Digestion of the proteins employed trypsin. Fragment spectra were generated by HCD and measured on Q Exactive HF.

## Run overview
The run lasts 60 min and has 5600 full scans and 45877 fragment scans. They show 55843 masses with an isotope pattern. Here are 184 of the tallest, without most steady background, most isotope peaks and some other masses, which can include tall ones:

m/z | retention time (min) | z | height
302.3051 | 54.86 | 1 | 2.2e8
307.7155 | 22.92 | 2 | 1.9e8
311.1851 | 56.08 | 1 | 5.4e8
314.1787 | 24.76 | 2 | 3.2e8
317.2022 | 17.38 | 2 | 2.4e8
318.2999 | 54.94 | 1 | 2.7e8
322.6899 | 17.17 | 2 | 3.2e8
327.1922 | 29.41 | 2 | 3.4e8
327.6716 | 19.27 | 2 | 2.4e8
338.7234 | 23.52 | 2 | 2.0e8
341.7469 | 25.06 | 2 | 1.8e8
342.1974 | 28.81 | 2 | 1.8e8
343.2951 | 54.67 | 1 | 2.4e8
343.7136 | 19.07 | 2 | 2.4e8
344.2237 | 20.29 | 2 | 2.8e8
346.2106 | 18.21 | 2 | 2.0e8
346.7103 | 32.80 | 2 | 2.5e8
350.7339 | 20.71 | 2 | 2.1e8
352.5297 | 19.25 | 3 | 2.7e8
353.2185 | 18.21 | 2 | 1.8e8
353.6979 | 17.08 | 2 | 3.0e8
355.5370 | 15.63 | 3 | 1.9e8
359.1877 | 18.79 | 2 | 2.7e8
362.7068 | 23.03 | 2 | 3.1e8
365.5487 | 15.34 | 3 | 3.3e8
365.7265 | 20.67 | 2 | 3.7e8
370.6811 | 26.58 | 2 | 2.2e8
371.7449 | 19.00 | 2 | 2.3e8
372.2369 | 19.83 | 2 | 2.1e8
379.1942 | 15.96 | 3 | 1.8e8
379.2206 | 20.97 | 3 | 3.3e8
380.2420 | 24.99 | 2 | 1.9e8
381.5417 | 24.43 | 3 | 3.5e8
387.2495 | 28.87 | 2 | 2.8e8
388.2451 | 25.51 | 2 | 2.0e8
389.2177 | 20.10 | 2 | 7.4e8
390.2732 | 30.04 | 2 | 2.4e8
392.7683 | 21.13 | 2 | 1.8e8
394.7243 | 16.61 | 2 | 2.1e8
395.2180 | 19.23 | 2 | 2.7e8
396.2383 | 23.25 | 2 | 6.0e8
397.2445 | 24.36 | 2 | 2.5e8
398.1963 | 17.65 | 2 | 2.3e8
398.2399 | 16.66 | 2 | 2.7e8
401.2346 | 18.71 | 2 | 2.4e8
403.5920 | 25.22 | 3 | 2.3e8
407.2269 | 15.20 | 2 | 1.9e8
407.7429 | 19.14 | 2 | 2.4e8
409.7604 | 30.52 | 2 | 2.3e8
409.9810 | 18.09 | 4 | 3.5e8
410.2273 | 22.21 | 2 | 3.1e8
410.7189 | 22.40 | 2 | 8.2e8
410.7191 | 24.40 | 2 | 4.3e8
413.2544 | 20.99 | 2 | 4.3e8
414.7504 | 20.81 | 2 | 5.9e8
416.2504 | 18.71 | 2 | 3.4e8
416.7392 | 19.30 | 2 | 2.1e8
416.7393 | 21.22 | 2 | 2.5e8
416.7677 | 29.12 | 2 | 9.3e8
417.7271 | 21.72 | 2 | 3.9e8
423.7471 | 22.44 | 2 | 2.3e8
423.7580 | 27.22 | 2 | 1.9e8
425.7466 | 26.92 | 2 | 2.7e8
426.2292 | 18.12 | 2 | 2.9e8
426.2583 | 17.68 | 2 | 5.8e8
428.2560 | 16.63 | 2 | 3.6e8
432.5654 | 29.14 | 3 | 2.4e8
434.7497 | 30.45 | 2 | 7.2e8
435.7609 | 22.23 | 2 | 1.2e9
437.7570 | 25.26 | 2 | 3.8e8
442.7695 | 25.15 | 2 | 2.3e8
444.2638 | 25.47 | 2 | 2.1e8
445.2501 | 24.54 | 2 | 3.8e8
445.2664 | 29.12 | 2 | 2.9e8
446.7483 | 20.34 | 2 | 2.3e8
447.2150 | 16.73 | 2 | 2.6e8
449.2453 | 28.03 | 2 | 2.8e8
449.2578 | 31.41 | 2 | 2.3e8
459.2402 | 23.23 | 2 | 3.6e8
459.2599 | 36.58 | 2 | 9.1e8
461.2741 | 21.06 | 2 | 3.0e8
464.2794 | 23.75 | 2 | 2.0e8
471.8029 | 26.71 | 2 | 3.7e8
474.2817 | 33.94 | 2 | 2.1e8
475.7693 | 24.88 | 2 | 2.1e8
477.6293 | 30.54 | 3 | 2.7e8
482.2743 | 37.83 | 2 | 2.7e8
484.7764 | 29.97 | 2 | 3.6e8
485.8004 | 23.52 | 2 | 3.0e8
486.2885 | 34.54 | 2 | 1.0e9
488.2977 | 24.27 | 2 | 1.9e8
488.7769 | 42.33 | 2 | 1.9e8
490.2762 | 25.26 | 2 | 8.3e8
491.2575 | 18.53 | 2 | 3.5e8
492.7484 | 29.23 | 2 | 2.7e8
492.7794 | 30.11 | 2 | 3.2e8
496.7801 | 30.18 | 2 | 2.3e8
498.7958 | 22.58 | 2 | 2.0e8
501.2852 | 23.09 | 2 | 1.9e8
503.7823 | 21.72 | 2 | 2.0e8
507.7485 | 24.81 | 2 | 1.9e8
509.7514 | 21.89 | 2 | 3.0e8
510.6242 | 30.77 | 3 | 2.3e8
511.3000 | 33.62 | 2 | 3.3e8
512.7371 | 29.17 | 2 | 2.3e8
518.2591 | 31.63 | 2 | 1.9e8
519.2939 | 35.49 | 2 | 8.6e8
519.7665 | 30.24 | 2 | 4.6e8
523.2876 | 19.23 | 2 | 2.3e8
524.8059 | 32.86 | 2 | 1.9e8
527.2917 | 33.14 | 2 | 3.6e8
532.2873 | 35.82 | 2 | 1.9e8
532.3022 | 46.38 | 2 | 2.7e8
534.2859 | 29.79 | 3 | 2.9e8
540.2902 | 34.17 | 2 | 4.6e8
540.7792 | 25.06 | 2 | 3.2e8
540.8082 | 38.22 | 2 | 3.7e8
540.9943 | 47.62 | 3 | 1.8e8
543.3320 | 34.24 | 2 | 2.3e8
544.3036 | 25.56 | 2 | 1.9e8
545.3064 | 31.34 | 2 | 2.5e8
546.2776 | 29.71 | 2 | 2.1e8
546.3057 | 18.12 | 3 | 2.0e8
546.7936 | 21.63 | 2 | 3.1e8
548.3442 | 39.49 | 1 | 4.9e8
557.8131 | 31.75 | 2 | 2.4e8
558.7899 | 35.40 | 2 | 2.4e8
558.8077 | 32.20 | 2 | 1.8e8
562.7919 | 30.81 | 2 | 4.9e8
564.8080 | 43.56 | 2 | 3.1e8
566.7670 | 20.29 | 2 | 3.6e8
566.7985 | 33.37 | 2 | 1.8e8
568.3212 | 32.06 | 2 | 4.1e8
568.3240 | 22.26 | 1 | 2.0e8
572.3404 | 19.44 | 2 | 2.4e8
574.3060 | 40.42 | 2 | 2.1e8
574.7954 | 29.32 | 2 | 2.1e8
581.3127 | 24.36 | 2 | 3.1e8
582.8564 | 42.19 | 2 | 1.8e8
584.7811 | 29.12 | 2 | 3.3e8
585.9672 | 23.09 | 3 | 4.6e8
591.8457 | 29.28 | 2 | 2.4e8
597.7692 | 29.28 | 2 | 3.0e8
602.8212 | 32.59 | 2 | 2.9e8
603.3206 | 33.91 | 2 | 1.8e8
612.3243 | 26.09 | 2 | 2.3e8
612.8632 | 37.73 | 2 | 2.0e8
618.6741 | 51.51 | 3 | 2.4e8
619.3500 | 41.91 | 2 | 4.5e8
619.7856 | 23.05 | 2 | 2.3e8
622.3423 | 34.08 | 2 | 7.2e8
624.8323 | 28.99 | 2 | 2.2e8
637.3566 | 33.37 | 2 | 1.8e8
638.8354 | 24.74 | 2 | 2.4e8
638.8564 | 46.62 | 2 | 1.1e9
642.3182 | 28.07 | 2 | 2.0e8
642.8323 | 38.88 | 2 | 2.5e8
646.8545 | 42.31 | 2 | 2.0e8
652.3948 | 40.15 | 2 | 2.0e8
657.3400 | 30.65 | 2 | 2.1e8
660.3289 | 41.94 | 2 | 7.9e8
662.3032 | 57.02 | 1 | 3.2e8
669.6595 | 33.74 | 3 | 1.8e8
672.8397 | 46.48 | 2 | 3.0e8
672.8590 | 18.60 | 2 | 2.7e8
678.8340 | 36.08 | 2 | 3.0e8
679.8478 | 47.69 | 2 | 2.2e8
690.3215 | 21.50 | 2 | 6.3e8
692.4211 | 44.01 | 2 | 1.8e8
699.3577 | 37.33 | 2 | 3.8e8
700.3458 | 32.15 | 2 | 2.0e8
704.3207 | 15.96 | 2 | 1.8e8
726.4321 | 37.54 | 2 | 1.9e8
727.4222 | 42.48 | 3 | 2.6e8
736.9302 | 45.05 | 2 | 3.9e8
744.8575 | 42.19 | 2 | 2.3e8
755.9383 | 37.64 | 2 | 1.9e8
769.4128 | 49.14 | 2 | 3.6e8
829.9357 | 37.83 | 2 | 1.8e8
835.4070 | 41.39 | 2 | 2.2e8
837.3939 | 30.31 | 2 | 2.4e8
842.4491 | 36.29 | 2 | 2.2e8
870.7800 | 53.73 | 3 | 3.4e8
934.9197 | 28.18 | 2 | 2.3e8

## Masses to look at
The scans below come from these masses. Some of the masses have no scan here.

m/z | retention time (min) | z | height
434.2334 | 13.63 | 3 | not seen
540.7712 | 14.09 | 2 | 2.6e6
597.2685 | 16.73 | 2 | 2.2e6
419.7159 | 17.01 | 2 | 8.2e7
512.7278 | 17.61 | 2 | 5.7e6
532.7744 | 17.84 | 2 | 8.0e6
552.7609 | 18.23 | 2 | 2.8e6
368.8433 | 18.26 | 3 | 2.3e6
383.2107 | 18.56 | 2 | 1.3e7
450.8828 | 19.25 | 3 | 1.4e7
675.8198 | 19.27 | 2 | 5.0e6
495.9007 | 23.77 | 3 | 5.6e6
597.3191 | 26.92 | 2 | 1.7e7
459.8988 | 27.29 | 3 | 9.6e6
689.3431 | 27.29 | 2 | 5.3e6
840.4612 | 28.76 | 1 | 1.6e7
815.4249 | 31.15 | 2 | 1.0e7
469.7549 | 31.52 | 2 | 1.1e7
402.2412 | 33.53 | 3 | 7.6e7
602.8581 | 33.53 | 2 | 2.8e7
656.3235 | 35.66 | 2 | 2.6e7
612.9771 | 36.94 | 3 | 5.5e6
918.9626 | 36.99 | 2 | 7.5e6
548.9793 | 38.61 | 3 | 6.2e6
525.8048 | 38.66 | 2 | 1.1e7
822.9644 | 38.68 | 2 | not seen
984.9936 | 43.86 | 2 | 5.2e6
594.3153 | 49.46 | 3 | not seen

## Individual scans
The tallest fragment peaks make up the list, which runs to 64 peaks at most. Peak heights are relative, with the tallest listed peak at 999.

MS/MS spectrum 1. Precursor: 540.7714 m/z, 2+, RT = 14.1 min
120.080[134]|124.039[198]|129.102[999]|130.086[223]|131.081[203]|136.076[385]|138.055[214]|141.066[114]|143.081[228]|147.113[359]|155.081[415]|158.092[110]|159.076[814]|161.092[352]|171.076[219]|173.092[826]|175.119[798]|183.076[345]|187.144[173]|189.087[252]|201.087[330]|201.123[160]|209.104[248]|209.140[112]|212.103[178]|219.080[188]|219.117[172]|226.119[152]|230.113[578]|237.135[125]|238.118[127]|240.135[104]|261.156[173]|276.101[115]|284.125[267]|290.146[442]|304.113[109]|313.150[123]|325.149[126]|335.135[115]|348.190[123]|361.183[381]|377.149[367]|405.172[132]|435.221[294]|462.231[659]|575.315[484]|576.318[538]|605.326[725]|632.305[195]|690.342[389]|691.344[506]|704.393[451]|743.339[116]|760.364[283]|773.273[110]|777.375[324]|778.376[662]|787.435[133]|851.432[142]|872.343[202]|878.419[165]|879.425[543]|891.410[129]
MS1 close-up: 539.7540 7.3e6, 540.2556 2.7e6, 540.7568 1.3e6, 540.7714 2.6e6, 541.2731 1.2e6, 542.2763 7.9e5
Putative IDs:
1) TGAM[Oxidation]VGLSSNK 0.99
Ions assigned: 129.102: y1-H2O; 159.076: b2; 605.326: y6; 230.113: b3; 704.393: y7; 377.149: b4; 147.113: y1; 435.221: y4; 130.086: y1-NH3; 131.081: a2; 212.103: b3-H2O; 261.156: y2; 851.432: y8; 787.435: y8-CH4SO; 313.150: b4-CH4SO; 348.190: y3; 276.101: internal GAM[Oxidation]; 141.066: b2-H2O
Likely interfering peptide: EATSDLTGER, charge 2, m/z 539.75; its peaks: 175.119: y1; 201.087: b2; 361.183: y3; 462.231: y4; 575.315: y5; 690.342: y6; 777.375: y7; 878.419: y8

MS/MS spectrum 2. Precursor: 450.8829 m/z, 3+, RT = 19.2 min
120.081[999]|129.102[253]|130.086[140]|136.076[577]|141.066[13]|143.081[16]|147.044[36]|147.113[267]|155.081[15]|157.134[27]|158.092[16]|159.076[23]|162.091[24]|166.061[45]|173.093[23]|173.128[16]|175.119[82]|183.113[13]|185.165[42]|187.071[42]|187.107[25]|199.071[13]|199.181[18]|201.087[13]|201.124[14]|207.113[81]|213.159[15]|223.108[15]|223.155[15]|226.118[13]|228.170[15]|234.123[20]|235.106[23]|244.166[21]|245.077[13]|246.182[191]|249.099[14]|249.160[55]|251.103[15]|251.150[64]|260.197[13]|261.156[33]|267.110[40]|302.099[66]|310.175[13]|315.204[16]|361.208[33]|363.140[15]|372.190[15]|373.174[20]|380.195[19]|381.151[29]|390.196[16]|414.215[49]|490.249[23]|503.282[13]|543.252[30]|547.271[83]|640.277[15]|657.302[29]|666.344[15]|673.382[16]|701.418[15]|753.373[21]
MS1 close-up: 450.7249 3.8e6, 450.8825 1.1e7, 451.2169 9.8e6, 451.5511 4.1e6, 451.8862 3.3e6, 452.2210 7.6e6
Putative IDs:
1) YIHENFGEDVK 0.99
Ions assigned: 120.081: immonium F; 136.076: immonium Y; 147.113: y1; 129.102: y1-H2O; 246.182: y2; 130.086: y1-NH3; 547.271: y5; 302.099: internal GED; 251.150: internal IH; 249.160: a2; 414.215: b3; 187.071: internal GE; 267.110: internal HE; 361.208: y3; 543.252: b4; 657.302: b5; 381.151: internal HEN; 159.076: internal GE-CO; 490.249: y4; 380.195: internal IHE; 223.155: internal IH-CO; 228.170: y2-H2O; 640.277: b5-NH3; 363.140: internal HEN-H2O; 249.099: internal HE-H2O; 245.077: internal ED

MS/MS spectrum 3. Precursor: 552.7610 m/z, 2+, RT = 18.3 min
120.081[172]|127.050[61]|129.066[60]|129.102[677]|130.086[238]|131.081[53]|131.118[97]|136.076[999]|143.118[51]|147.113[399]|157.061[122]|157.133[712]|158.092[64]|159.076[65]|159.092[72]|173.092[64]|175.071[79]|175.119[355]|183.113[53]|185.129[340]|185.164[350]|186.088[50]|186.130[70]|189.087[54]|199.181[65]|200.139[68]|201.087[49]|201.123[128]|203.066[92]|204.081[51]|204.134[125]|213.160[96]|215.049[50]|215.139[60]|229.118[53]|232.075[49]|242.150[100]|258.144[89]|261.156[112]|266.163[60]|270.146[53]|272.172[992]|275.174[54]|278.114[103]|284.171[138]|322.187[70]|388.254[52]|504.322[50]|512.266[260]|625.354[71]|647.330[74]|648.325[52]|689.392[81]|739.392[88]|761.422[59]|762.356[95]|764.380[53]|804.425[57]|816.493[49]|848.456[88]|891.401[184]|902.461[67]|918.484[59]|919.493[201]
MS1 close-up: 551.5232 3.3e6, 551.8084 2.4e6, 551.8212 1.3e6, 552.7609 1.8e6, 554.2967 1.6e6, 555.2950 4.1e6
Putative IDs:
1) SDYNLPMHK 0.99
Ions assigned: 136.076: immonium Y; 129.102: y1-H2O; 147.113: y1; 512.266: y4; 130.086: y1-NH3; 284.171: y2; 203.066: b2; 739.392: y6; 175.071: a2; 625.354: y5; 902.461: y7; 266.163: y2-H2O

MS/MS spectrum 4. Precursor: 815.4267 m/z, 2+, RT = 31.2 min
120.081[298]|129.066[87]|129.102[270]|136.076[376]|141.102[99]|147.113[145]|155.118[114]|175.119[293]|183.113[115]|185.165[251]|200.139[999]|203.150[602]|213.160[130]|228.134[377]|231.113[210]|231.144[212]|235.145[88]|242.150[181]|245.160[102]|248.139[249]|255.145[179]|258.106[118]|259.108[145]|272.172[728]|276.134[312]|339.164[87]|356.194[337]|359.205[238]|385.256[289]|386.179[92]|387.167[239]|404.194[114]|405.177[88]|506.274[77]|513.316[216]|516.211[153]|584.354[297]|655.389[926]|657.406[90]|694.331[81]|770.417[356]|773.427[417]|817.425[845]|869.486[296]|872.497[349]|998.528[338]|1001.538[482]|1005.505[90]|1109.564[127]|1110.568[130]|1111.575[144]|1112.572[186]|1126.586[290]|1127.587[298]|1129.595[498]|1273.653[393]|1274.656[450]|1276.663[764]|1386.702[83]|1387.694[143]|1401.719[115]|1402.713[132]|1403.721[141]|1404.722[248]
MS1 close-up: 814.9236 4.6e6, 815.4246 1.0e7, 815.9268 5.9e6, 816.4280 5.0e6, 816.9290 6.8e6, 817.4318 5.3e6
Putative IDs:
1) NIQFQEVDAAQLPR as its M+1 isotope 0.99
Ions assigned: 200.139: a2; 655.389: y6; 272.172: y2; 1274.656: y11 isotope; 1273.653: y11; 228.134: b2; 770.417: y7; 998.528: y9; 356.194: b3; 276.134: internal QF; 1127.587: y10 isotope; 120.081: immonium F; 584.354: y5; 869.486: y8; 175.119: y1; 1126.586: y10; 385.256: y3; 248.139: internal QF-CO; 387.167: internal FQE-H2O; 513.316: y4; 1112.572: y10-NH3 3rd isotope; 242.150: internal IQ; 255.145: y2-NH3; 1111.575: y10-NH3 2nd isotope; 1403.721: y12 2nd isotope; 1402.713: y12 isotope; 1110.568: y10-NH3 isotope; 1109.564: y10-NH3; 1401.719: y12; 404.194: internal QFQ; 405.177: internal FQE; 339.164: b3-NH3

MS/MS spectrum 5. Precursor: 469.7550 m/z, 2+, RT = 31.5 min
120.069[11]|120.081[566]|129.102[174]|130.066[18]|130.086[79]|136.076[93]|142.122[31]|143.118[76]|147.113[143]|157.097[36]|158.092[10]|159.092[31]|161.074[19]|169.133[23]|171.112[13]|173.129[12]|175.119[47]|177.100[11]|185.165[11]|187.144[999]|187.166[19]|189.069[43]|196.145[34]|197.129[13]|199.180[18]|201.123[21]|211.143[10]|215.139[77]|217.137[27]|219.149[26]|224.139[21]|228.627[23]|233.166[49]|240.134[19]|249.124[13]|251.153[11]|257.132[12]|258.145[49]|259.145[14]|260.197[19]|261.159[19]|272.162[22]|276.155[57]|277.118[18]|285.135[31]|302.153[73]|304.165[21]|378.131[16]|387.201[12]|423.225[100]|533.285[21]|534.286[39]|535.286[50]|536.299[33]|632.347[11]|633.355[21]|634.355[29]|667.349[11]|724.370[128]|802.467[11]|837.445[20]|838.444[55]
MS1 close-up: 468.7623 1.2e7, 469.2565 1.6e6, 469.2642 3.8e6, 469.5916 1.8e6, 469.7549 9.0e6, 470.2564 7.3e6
Putative IDs:
1) TLGMIFEK 0.99
Ions assigned: 187.144: a2; 120.081: immonium F; 129.102: y1-H2O; 147.113: y1; 724.370: y6; 423.225: y3; 130.086: y1-NH3; 215.139: b2; 143.118: internal LG-CO; 302.153: internal LGM; 276.155: y2; 233.166: internal IF-CO; 258.145: y2-H2O; 189.069: internal GM; 272.162: b3; 161.074: internal GM-CO; 261.159: internal IF; 277.118: internal FE; 197.129: b2-H2O; 171.112: internal LG; 249.124: internal FE-CO; 667.349: y5

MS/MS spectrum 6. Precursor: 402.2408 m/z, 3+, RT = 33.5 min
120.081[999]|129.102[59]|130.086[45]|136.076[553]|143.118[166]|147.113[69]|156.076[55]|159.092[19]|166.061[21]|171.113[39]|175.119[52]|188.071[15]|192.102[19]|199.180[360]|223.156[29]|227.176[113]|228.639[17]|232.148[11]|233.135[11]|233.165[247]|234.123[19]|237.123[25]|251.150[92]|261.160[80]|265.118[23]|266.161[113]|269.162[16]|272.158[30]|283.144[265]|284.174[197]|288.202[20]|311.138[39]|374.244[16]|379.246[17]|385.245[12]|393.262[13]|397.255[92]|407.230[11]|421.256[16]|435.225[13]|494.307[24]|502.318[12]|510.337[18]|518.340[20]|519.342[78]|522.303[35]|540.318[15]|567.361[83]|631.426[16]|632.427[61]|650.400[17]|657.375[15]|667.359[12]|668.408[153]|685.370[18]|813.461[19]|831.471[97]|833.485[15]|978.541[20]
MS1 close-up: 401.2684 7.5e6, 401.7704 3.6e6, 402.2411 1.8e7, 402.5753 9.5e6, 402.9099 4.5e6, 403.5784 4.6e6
Putative IDs:
1) ILFYTGILHK 0.99
Ions assigned: 120.081: immonium F; 136.076: immonium Y; 199.180: a2; 283.144: internal FY-CO; 233.165: internal LF-CO; 284.174: y2; 143.118: internal GI-CO; 668.408: y6; 227.176: b2; 266.161: y2-H2O; 831.471: y7; 397.255: y3; 251.150: internal LH; 567.361: y5; 261.160: internal LF; 147.113: y1; 129.102: y1-H2O; 130.086: y1-NH3; 311.138: internal FY; 171.113: internal GI; 272.158: internal TGI; 223.156: internal LH-CO; 237.123: internal YT-CO; 265.118: internal YT; 978.541: y8; 813.461: y7-H2O; 510.337: y4; 650.400: y6-H2O; 379.246: y3-H2O; 374.244: b3; 421.256: internal GILH; 435.225: internal YTGI; 385.245: internal TGIL; 407.230: y7-H2O++

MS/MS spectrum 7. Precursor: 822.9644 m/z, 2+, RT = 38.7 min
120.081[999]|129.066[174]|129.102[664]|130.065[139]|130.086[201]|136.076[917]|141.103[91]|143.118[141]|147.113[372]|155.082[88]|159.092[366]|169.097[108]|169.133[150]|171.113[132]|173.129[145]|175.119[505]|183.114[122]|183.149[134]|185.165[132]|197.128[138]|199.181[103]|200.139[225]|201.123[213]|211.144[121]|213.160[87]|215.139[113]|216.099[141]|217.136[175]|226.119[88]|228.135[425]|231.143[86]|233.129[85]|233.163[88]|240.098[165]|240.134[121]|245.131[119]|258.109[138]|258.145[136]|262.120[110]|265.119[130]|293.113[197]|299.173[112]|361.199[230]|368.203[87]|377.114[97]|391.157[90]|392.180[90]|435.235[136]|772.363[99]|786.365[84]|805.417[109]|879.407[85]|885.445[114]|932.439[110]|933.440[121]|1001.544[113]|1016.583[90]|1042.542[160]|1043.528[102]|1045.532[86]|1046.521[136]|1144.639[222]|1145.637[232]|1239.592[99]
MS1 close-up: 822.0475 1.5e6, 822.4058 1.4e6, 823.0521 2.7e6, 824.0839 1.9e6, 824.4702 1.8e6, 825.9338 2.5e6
Putative IDs:
1) LNASIGAYITEHIIK as its M+2 isotope 0.60
Ions assigned: 136.076: immonium Y; 129.102: y1-H2O; 228.135: b2; 147.113: y1; 1145.637: y10 isotope; 200.139: a2; 1144.639: y10; 130.086: y1-NH3; 258.145: internal SIG; 240.134: internal SIG-H2O; 299.173: b3; 1016.583: y8

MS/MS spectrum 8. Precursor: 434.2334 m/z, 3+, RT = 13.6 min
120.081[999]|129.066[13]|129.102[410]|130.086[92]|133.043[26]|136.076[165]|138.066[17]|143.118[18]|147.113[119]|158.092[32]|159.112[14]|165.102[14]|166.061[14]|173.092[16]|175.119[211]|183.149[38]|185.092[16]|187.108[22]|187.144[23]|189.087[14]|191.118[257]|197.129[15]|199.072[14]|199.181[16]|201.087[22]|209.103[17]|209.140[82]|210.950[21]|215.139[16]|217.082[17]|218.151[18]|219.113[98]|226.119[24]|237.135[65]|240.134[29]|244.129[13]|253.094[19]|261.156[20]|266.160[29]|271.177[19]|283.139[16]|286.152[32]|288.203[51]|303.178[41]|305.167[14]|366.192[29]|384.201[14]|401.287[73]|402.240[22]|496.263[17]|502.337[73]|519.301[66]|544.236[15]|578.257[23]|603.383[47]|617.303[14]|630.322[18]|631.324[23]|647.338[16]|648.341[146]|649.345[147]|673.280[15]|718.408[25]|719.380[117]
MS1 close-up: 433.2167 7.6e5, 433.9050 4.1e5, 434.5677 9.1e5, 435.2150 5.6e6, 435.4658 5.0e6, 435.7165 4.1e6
Putative IDs:
1) HKSETDTTLIR 0.90
Ions assigned: 175.119: y1; 401.287: y3; 502.337: y4; 288.203: y2; 603.383: y5; 158.092: y1-NH3; 266.160: b2; 718.408: y6; 271.177: y2-NH3; 283.139: b5-H2O++

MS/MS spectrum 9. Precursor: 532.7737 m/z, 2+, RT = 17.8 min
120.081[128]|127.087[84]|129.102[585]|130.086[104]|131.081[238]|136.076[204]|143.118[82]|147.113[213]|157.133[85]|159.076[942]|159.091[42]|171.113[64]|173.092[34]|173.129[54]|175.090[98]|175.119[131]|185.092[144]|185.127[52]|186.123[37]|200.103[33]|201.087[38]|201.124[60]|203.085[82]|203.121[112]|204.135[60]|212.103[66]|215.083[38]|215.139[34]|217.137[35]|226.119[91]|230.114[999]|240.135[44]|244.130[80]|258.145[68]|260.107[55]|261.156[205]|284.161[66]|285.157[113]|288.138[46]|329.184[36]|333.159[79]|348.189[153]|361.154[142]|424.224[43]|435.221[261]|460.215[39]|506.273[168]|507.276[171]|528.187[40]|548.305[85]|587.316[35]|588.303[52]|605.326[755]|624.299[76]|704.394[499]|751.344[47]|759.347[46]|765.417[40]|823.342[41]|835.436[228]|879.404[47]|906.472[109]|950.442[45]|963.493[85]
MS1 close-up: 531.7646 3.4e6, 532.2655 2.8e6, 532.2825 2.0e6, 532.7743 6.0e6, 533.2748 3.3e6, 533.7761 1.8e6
Compared with scan 1, the neutral mass is about 16.00 Da lighter. The peaks in common include that scan's b2, b3, y1, y2, y3, y4, y6 and y7. Shifted by that mass: scan 1's b4 to 361.154, y8 to 835.436.
Putative IDs:
1) TGAMVGLSSNK 0.99
Ions assigned: 230.114: b3; 159.076: b2; 605.326: y6; 129.102: y1-H2O; 704.394: y7; 435.221: y4; 131.081: a2; 835.436: y8; 147.113: y1; 261.156: y2; 348.189: y3; 361.154: b4; 906.472: y9; 130.086: y1-NH3; 175.090: internal AM-CO; 963.493: y10; 548.305: y5; 143.118: internal GL-CO; 203.085: internal AM; 244.130: y2-NH3; 333.159: a4; 258.145: internal GLS; 212.103: b3-H2O; 171.113: internal GL; 201.124: internal LS; 260.107: internal GAM; 173.129: internal LS-CO; 588.303: y6-NH3; 288.138: internal MVG; 240.135: internal GLS-H2O; 587.316: y6-H2O

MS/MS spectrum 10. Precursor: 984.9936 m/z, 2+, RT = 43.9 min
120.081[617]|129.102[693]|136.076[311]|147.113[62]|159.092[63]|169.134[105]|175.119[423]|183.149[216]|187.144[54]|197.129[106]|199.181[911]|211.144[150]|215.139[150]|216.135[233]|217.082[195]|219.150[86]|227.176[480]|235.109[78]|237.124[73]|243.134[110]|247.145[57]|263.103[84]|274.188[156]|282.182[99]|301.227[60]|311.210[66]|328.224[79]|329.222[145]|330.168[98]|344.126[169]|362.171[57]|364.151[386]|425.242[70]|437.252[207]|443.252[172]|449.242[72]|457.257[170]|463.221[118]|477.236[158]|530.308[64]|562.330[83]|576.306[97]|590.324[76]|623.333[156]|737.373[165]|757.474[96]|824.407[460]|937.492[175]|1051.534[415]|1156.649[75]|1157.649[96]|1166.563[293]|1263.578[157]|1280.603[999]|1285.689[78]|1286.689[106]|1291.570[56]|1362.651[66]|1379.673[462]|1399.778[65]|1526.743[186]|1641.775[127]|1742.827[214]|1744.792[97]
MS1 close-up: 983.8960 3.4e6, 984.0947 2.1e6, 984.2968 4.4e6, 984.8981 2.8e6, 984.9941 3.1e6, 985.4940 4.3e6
Putative IDs:
1) LITDFVNDNLSNWYVR 0.99
Ions assigned: 1280.603: y10; 199.181: a2; 120.081: immonium F; 227.176: b2; 1379.673: y11; 824.407: y6; 175.119: y1; 1051.534: y8; 364.151: internal TDF; 136.076: immonium Y; 1166.563: y9; 1742.827: y14; 437.252: y3; 217.082: internal TD; 1526.743: y12; 937.492: y7; 443.252: b4; 737.373: y5; 477.236: internal ITDF; 1263.578: y10-NH3; 623.333: y4; 274.188: y2; 215.139: internal IT; 1641.775: y13; 463.221: internal TDFV; 197.129: internal IT-H2O; 330.168: internal ITD; 219.150: internal FV-CO; 263.103: internal DF; 328.224: b3; 235.109: internal DF-CO; 590.324: b5; 425.242: b4-H2O; 1362.651: y11-NH3; 159.092: immonium W; 362.171: internal DFV; 247.145: internal FV; 187.144: internal IT-CO

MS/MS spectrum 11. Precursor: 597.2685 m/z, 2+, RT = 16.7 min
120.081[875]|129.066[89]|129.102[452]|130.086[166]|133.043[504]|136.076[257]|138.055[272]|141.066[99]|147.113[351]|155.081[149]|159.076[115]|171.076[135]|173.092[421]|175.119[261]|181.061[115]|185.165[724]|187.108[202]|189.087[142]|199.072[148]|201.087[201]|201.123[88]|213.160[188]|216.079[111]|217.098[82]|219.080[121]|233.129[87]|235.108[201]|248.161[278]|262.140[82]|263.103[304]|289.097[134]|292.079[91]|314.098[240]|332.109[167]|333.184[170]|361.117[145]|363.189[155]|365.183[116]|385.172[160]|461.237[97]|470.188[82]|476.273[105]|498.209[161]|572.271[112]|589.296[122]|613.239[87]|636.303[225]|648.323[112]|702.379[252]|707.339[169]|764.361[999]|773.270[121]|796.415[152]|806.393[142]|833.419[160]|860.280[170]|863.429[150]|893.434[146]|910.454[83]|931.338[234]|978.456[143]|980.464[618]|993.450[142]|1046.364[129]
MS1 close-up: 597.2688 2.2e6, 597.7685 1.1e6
Putative IDs:
1) AEC[Carbamidomethyl]MLQQADK 0.99
Ions assigned: 133.043: immonium C(cam); 129.102: y1-H2O; 173.092: a2; 147.113: y1; 702.379: y6; 201.087: b2; 130.086: y1-NH3; 833.419: y7; 361.117: b3; 993.450: y8; 589.296: y5; 572.271: y5-NH3; 461.237: y4; 262.140: y2
Likely interfering peptide: ESDVGAC[Carbamidomethyl]LDTK, charge 2, m/z 597.77; its peaks: 248.161: y2; 332.109: b3; 363.189: y3; 476.273: y4; 636.303: y5; 707.339: y6; 764.361: y7; 863.429: y8; 978.456: y9

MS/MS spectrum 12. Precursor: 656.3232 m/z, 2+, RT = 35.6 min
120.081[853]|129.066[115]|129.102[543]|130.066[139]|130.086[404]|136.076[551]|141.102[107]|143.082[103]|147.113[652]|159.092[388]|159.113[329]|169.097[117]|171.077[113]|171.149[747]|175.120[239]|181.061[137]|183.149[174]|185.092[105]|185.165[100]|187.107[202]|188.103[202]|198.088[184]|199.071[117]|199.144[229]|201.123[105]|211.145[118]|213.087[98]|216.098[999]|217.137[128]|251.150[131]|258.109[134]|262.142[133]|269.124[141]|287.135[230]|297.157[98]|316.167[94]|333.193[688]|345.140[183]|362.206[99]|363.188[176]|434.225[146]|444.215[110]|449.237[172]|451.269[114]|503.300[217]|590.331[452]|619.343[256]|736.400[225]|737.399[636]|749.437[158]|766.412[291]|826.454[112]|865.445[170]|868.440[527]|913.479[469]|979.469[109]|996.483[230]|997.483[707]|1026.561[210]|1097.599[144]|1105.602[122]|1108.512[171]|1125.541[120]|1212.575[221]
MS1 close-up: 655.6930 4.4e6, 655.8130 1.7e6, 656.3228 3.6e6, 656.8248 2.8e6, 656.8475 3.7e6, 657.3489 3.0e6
Putative IDs:
1) VSQEMFSGIWK 0.99
Ions assigned: 216.098: internal SQ; 120.081: immonium F; 997.483: y8; 333.193: y2; 147.113: y1; 737.399: y6; 129.102: y1-H2O; 868.440: y7; 590.331: y5; 130.086: y1-NH3; 159.092: immonium W; 159.113: a2; 1212.575: y10; 503.300: y4; 187.107: b2; 188.103: internal SQ-CO; 198.088: internal SQ-H2O; 345.140: internal SQE; 1108.512: y9-NH3; 258.109: internal QE; 1125.541: y9; 169.097: b2-H2O; 297.157: b3-H2O; 316.167: y2-NH3

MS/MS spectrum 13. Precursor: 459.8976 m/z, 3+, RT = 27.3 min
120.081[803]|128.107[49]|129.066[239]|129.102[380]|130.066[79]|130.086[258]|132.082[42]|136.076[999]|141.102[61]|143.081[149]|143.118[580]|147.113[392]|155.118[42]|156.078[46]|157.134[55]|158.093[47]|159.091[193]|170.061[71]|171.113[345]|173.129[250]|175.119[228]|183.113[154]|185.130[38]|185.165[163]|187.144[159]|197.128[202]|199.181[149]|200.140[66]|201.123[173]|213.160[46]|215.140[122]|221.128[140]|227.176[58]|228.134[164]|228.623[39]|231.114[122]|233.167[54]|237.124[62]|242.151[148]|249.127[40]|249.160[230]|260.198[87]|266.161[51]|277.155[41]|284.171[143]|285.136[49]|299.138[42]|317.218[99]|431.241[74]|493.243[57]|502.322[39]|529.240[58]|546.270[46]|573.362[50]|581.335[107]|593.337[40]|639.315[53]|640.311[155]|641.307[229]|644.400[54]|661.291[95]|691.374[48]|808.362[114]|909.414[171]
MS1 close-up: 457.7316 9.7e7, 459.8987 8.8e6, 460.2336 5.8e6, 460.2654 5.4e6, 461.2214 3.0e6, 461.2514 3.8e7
Putative IDs:
1) GAVAAVTFDDFHK 0.99
Ions assigned: 120.081: immonium F; 147.113: y1; 129.102: y1-H2O; 130.086: y1-NH3; 129.066: b2; 909.414: y7; 228.134: b3; 242.151: internal AVA; 284.171: y2; 808.362: y6; 661.291: y5; 431.241: y3; 200.140: a3; 529.240: y4-NH3; 266.161: y2-H2O; 546.270: y4

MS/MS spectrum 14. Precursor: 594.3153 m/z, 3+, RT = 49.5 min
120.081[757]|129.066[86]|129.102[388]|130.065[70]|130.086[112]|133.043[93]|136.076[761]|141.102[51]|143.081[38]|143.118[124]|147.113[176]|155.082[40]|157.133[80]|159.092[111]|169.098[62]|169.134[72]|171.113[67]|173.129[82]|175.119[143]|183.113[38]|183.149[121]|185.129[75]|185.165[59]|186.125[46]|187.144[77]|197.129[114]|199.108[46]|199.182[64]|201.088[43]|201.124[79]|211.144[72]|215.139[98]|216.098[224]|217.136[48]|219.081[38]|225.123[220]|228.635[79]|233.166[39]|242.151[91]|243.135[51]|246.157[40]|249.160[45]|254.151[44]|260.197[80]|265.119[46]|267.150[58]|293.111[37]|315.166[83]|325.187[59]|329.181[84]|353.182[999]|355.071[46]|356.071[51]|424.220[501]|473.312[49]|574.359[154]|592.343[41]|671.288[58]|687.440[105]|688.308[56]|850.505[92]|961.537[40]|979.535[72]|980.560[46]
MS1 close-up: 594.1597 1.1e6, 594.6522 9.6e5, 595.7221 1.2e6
Putative IDs: unidentified

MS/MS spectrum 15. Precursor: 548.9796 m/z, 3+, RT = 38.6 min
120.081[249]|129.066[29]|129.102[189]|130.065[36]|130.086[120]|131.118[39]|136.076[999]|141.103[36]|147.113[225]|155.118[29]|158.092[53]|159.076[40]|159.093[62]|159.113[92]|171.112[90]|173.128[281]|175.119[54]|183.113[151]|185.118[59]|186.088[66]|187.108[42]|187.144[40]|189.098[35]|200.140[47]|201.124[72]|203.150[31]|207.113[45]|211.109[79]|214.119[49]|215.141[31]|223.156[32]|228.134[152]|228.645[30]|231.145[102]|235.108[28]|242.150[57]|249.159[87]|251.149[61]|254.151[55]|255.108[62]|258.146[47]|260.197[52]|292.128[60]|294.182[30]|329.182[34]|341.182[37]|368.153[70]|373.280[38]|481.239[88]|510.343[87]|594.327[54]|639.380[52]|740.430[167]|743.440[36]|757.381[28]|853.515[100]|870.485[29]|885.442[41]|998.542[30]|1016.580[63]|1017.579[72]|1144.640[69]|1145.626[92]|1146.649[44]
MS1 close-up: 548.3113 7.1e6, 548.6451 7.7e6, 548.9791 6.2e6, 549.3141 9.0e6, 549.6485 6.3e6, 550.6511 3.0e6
Putative IDs:
1) LNASIGAYITEHIIK as its M+2 isotope 0.99
Ions assigned: 136.076: immonium Y; 173.128: internal SI-CO; 147.113: y1; 129.102: y1-H2O; 740.430: y6; 228.134: b2; 183.113: internal SI-H2O; 130.086: y1-NH3; 853.515: y7; 171.112: internal IG; 481.239: internal ITEH; 510.343: y4; 211.109: b2-NH3; 201.124: internal SI; 1017.579: y8 isotope; 368.153: internal TEH; 1144.640: y10; 186.088: internal NA; 1016.580: y8; 251.149: internal HI; 292.128: internal GAY; 242.150: internal IGA; 158.092: internal NA-CO; 639.380: y5; 260.197: y2; 200.140: a2; 258.146: internal SIG; 207.113: internal AY-CO; 159.076: internal AS; 187.144: y3++; 373.280: y3; 329.182: internal ASIG; 223.156: internal HI-CO; 215.141: internal IT; 129.066: internal GA; 235.108: internal AY

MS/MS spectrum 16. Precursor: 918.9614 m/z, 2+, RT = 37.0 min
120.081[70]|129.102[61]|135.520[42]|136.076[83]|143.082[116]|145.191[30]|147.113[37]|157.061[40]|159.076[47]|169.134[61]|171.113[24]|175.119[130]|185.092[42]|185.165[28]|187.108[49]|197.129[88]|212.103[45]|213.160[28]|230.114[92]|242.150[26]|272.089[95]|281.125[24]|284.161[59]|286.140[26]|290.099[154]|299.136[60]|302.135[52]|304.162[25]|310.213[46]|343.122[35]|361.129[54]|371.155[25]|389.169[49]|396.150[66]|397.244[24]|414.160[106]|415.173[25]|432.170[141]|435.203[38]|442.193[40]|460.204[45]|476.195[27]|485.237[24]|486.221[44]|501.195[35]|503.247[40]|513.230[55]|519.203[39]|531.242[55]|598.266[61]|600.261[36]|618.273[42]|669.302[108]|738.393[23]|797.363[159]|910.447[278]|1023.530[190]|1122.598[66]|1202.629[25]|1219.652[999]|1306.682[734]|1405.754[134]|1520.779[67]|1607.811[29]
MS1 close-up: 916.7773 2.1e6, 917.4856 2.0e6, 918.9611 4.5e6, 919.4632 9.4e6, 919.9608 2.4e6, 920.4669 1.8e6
Putative IDs:
1) AASSDVSPVILQAYMER 0.99
Ions assigned: 1219.652: y10; 1306.682: y11; 910.447: y7; 1023.530: y8; 797.363: y6; 290.099: internal SSD; 432.170: b5; 1405.754: y12; 175.119: y1; 143.082: b2; 669.302: y5; 414.160: b5-H2O; 272.089: internal SSD-H2O; 230.114: b3; 197.129: internal PV; 136.076: immonium Y; 1520.779: y13; 1122.598: y9; 598.266: y4; 169.134: internal PV-CO; 299.136: b4-H2O; 284.161: internal VSP; 531.242: b6; 513.230: b6-H2O; 302.135: internal SDV; 389.169: internal SSDV; 187.108: internal VS; 159.076: internal AS; 310.213: internal PVI; 212.103: b3-H2O; 185.092: internal SP; 618.273: b7; 503.247: a6; 435.203: y3; 600.261: b7-H2O; 1607.811: y14; 185.165: internal VI-CO; 213.160: internal VI; 242.150: internal LQ; 1202.629: y10-NH3; 304.162: y2; 397.244: internal SPVI

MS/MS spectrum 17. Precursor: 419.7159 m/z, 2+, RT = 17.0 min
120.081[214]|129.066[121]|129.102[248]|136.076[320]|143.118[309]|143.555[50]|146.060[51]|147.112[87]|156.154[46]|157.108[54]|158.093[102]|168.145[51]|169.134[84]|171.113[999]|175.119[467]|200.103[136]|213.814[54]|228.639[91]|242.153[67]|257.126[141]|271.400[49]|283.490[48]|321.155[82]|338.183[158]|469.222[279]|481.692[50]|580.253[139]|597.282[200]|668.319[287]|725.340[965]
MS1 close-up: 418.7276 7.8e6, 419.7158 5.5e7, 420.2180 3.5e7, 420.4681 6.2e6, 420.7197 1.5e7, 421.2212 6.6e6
Putative IDs:
1) LGAQMYR 0.99
Ions assigned: 171.113: b2; 725.340: y6; 175.119: y1; 136.076: immonium Y; 143.118: a2; 668.319: y5; 469.222: y3; 597.282: y4; 338.183: y2; 257.126: internal GAQ; 580.253: y4-NH3; 200.103: internal AQ; 129.066: internal GA; 158.093: y1-NH3; 321.155: y2-NH3; 242.153: b3; 157.108: y1-H2O

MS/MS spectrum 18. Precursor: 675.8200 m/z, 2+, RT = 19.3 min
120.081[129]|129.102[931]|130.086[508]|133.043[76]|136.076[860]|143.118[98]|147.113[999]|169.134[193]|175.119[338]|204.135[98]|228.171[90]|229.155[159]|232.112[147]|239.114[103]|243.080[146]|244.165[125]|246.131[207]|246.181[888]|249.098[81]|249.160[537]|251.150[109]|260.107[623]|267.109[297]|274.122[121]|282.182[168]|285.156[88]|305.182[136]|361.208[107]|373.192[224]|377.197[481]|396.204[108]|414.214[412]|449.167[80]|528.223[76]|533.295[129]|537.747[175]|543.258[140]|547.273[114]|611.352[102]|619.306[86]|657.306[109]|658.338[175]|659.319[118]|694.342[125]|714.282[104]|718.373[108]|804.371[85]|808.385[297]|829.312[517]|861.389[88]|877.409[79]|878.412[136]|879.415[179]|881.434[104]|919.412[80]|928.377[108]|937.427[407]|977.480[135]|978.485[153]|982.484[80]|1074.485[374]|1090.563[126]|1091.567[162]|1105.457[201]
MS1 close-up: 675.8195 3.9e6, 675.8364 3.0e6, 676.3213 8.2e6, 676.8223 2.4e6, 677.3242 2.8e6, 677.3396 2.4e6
The same neutral mass as scan 2, in a different charge state and at about the same time. Recurring here: that scan's b3, b4, b5, y1, y2, y3 and y5.
Putative IDs:
1) YIHENFGEDVK 0.99
Ions assigned: 147.113: y1; 129.102: y1-H2O; 246.181: y2; 136.076: immonium Y; 249.160: a2; 130.086: y1-NH3; 414.214: b3; 937.427: y8; 1074.485: y9; 267.109: internal HE; 808.385: y7; 1105.457: b9; 537.747: y9++; 229.155: y2-NH3; 543.258: b4; 120.081: immonium F; 694.342: y6; 547.273: y5; 251.150: internal IH; 657.306: b5; 396.204: b3-H2O; 361.208: y3; 239.114: internal HE-CO; 228.171: y2-H2O; 861.389: b7; 804.371: b6; 249.098: internal HE-H2O; 449.167: internal FGED; 919.412: y8-H2O; 528.223: internal HENF

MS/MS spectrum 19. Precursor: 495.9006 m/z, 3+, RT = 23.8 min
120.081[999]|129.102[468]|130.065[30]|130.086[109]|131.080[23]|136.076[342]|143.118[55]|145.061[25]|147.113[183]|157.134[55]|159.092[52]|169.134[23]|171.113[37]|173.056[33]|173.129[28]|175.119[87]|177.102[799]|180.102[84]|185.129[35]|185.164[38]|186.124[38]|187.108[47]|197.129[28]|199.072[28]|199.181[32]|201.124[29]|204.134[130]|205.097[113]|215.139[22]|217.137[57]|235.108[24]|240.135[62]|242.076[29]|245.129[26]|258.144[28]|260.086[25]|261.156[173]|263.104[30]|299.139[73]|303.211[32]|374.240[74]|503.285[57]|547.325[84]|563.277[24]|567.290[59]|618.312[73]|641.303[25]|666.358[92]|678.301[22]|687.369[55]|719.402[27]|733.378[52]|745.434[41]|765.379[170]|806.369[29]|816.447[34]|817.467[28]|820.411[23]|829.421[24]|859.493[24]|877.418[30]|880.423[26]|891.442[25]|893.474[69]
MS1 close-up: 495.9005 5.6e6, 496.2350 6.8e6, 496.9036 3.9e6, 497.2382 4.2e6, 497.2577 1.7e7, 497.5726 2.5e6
Putative IDs:
1) GFDGSEKFDELGGK 0.99
Ions assigned: 120.081: immonium F; 177.102: a2; 129.102: y1-H2O; 147.113: y1; 261.156: y3; 765.379: y7; 204.134: y2; 205.097: b2; 130.086: y1-NH3; 374.240: y4; 618.312: y6; 893.474: y8; 240.135: internal EK-H2O; 503.285: y5; 143.118: internal LG-CO; 187.108: y2-NH3; 186.124: y2-H2O; 171.113: internal LG; 173.056: internal DG; 263.104: internal FD; 242.076: internal DGS-H2O; 258.144: internal EK; 260.086: internal DGS; 145.061: internal GS; 641.303: y12++; 235.108: internal FD-CO; 131.080: y3++

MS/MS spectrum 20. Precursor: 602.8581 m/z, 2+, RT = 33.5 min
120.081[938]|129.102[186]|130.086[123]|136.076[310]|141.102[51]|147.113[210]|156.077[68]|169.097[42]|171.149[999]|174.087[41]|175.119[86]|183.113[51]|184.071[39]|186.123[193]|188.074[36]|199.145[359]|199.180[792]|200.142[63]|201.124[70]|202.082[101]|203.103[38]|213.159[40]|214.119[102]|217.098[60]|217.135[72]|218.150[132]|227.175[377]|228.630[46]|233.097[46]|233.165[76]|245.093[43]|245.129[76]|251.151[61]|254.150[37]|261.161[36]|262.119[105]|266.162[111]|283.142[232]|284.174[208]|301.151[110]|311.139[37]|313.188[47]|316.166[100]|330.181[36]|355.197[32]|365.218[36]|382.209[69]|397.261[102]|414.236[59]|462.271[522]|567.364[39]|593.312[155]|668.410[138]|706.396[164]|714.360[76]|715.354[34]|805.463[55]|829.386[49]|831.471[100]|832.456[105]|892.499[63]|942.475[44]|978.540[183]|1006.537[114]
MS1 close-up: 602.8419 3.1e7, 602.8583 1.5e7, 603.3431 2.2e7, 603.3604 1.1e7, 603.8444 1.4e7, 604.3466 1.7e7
Same neutral mass as scan 6, in a different charge state and at about the same time. Recurring here: scan 6's b2, y1, y2, y3, y5, y6, y7 and y8.
Putative IDs:
1) ILFYTGILHK 0.99
Ions assigned: 120.081: immonium F; 199.180: a2; 227.175: b2; 136.076: immonium Y; 147.113: y1; 284.174: y2; 129.102: y1-H2O; 978.540: y8; 668.410: y6; 130.086: y1-NH3; 266.162: y2-H2O; 397.261: y3; 831.471: y7; 567.364: y5
Likely interfering peptide: VVNSVIMPFAK, charge 2, m/z 602.84; its peaks: 199.145: b2; 218.150: y2; 313.188: b3; 365.218: y3; 462.271: y4; 593.312: y5; 706.396: y6; 805.463: y7; 892.499: y8; 1006.537: y9

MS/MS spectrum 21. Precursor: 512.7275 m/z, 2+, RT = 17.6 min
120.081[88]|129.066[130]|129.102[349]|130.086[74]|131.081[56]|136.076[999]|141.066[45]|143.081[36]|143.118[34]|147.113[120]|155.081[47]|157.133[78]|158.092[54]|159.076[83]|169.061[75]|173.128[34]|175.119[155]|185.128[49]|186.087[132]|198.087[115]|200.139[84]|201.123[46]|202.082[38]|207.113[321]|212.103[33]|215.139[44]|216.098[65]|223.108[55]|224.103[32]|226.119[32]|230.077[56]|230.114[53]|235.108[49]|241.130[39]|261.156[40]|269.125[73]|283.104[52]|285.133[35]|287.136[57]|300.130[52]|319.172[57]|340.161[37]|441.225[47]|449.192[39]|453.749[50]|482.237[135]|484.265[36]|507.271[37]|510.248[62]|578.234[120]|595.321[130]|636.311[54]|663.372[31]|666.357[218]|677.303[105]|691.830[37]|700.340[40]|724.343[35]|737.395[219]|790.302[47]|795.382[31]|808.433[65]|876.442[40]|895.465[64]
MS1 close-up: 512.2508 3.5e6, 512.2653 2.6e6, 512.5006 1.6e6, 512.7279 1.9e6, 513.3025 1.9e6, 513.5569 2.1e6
Putative IDs:
1) NDAYNWNK 0.98
Ions assigned: 136.076: immonium Y; 129.102: y1-H2O; 578.234: internal YNWN; 147.113: y1; 130.086: y1-NH3; 230.077: b2; 283.104: b3-H2O; 261.156: y2; 202.082: a2; 724.343: y5; 795.382: y6

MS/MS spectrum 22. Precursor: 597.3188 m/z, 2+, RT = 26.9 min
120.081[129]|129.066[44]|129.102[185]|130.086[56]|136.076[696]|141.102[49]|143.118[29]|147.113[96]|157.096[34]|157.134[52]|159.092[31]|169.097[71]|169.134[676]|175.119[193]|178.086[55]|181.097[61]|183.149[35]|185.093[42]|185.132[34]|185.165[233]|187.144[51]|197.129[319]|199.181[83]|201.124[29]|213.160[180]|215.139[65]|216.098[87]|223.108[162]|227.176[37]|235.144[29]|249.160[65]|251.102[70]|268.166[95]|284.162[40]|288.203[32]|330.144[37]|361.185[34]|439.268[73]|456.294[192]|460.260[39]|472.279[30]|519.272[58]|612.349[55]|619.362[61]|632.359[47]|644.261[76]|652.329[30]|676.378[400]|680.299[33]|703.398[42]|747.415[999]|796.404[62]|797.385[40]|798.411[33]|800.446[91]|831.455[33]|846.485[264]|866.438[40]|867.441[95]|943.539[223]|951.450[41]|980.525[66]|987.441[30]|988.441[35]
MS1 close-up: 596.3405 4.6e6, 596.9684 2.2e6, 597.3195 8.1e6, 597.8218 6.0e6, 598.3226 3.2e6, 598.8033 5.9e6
Putative IDs:
1) YSPVAGYPALR 0.99
Ions assigned: 747.415: y7; 136.076: immonium Y; 169.134: internal PV-CO; 676.378: y6; 197.129: internal PV; 846.485: y8; 943.539: y9; 175.119: y1; 456.294: y4; 223.108: a2; 268.166: internal PVA; 439.268: y4-NH3; 169.097: internal PA; 251.102: b2; 619.362: y5; 141.102: internal PA-CO; 129.066: internal AG; 185.093: internal SP; 284.162: internal SPV; 330.144: b3-H2O; 157.096: internal SP-CO; 288.203: y2

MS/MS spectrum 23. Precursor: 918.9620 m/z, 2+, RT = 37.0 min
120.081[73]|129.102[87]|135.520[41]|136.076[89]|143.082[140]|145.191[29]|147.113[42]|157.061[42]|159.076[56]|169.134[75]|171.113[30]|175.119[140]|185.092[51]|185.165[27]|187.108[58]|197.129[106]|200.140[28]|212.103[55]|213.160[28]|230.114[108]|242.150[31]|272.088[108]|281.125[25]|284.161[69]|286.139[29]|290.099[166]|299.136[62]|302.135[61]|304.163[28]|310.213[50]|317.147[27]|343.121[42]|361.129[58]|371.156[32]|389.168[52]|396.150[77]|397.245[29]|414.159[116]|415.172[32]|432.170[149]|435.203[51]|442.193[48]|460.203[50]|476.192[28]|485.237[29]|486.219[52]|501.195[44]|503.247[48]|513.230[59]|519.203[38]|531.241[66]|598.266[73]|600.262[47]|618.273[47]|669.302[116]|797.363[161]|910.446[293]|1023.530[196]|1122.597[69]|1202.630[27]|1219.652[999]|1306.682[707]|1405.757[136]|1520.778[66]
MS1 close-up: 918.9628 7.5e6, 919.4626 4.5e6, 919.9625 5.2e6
Same precursor as scan 16 and at about the same time. Recurring here: scan 16's y6, y7, y8, y9, y10, y11, y12 and y13.
Putative IDs:
1) AASSDVSPVILQAYMER 0.99
Ions assigned: 1219.652: y10; 1306.682: y11; 910.446: y7; 1023.530: y8; 290.099: internal SSD; 797.363: y6; 432.170: b5; 143.082: b2; 175.119: y1; 1405.757: y12; 414.159: b5-H2O; 669.302: y5; 230.114: b3; 272.088: internal SSD-H2O; 197.129: internal PV; 136.076: immonium Y; 169.134: internal PV-CO; 598.266: y4; 284.161: internal VSP; 1122.597: y9; 531.241: b6; 1520.778: y13; 299.136: b4-H2O; 302.135: internal SDV; 513.230: b6-H2O; 187.108: internal VS; 159.076: internal AS; 212.103: b3-H2O; 389.168: internal SSDV; 185.092: internal SP; 435.203: y3; 310.213: internal PVI; 503.247: a6; 600.262: b7-H2O; 618.273: b7; 242.150: internal LQ; 397.245: internal SPVI; 213.160: internal VI; 304.163: y2; 317.147: b4; 1202.630: y10-NH3; 185.165: internal VI-CO

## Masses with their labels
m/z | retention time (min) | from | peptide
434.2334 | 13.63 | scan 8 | HKSETDTTLIR
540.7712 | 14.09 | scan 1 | TGAM[Oxidation]VGLSSNK
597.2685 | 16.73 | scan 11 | AEC[Carbamidomethyl]MLQQADK
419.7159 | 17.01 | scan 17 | LGAQMYR
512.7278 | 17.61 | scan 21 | NDAYNWNK
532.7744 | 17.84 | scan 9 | TGAMVGLSSNK
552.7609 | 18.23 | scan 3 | SDYNLPMHK
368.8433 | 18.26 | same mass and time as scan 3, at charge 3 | SDYNLPMHK
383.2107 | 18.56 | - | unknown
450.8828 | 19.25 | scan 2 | YIHENFGEDVK
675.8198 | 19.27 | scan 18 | YIHENFGEDVK
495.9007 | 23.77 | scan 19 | GFDGSEKFDELGGK
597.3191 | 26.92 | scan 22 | YSPVAGYPALR
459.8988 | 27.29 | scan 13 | GAVAAVTFDDFHK
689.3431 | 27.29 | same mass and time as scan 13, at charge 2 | GAVAAVTFDDFHK
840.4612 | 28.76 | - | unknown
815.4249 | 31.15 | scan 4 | NIQFQEVDAAQLPR as its M+1 isotope
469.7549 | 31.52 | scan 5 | TLGMIFEK
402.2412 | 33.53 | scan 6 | ILFYTGILHK
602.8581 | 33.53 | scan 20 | ILFYTGILHK
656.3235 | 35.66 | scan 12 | VSQEMFSGIWK
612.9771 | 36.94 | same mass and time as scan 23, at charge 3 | AASSDVSPVILQAYMER
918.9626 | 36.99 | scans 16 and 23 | AASSDVSPVILQAYMER
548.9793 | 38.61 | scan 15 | LNASIGAYITEHIIK as its M+2 isotope
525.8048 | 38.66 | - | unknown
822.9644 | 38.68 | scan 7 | LNASIGAYITEHIIK as its M+2 isotope (uncertain)
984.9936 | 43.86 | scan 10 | LITDFVNDNLSNWYVR
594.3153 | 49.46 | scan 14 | unknown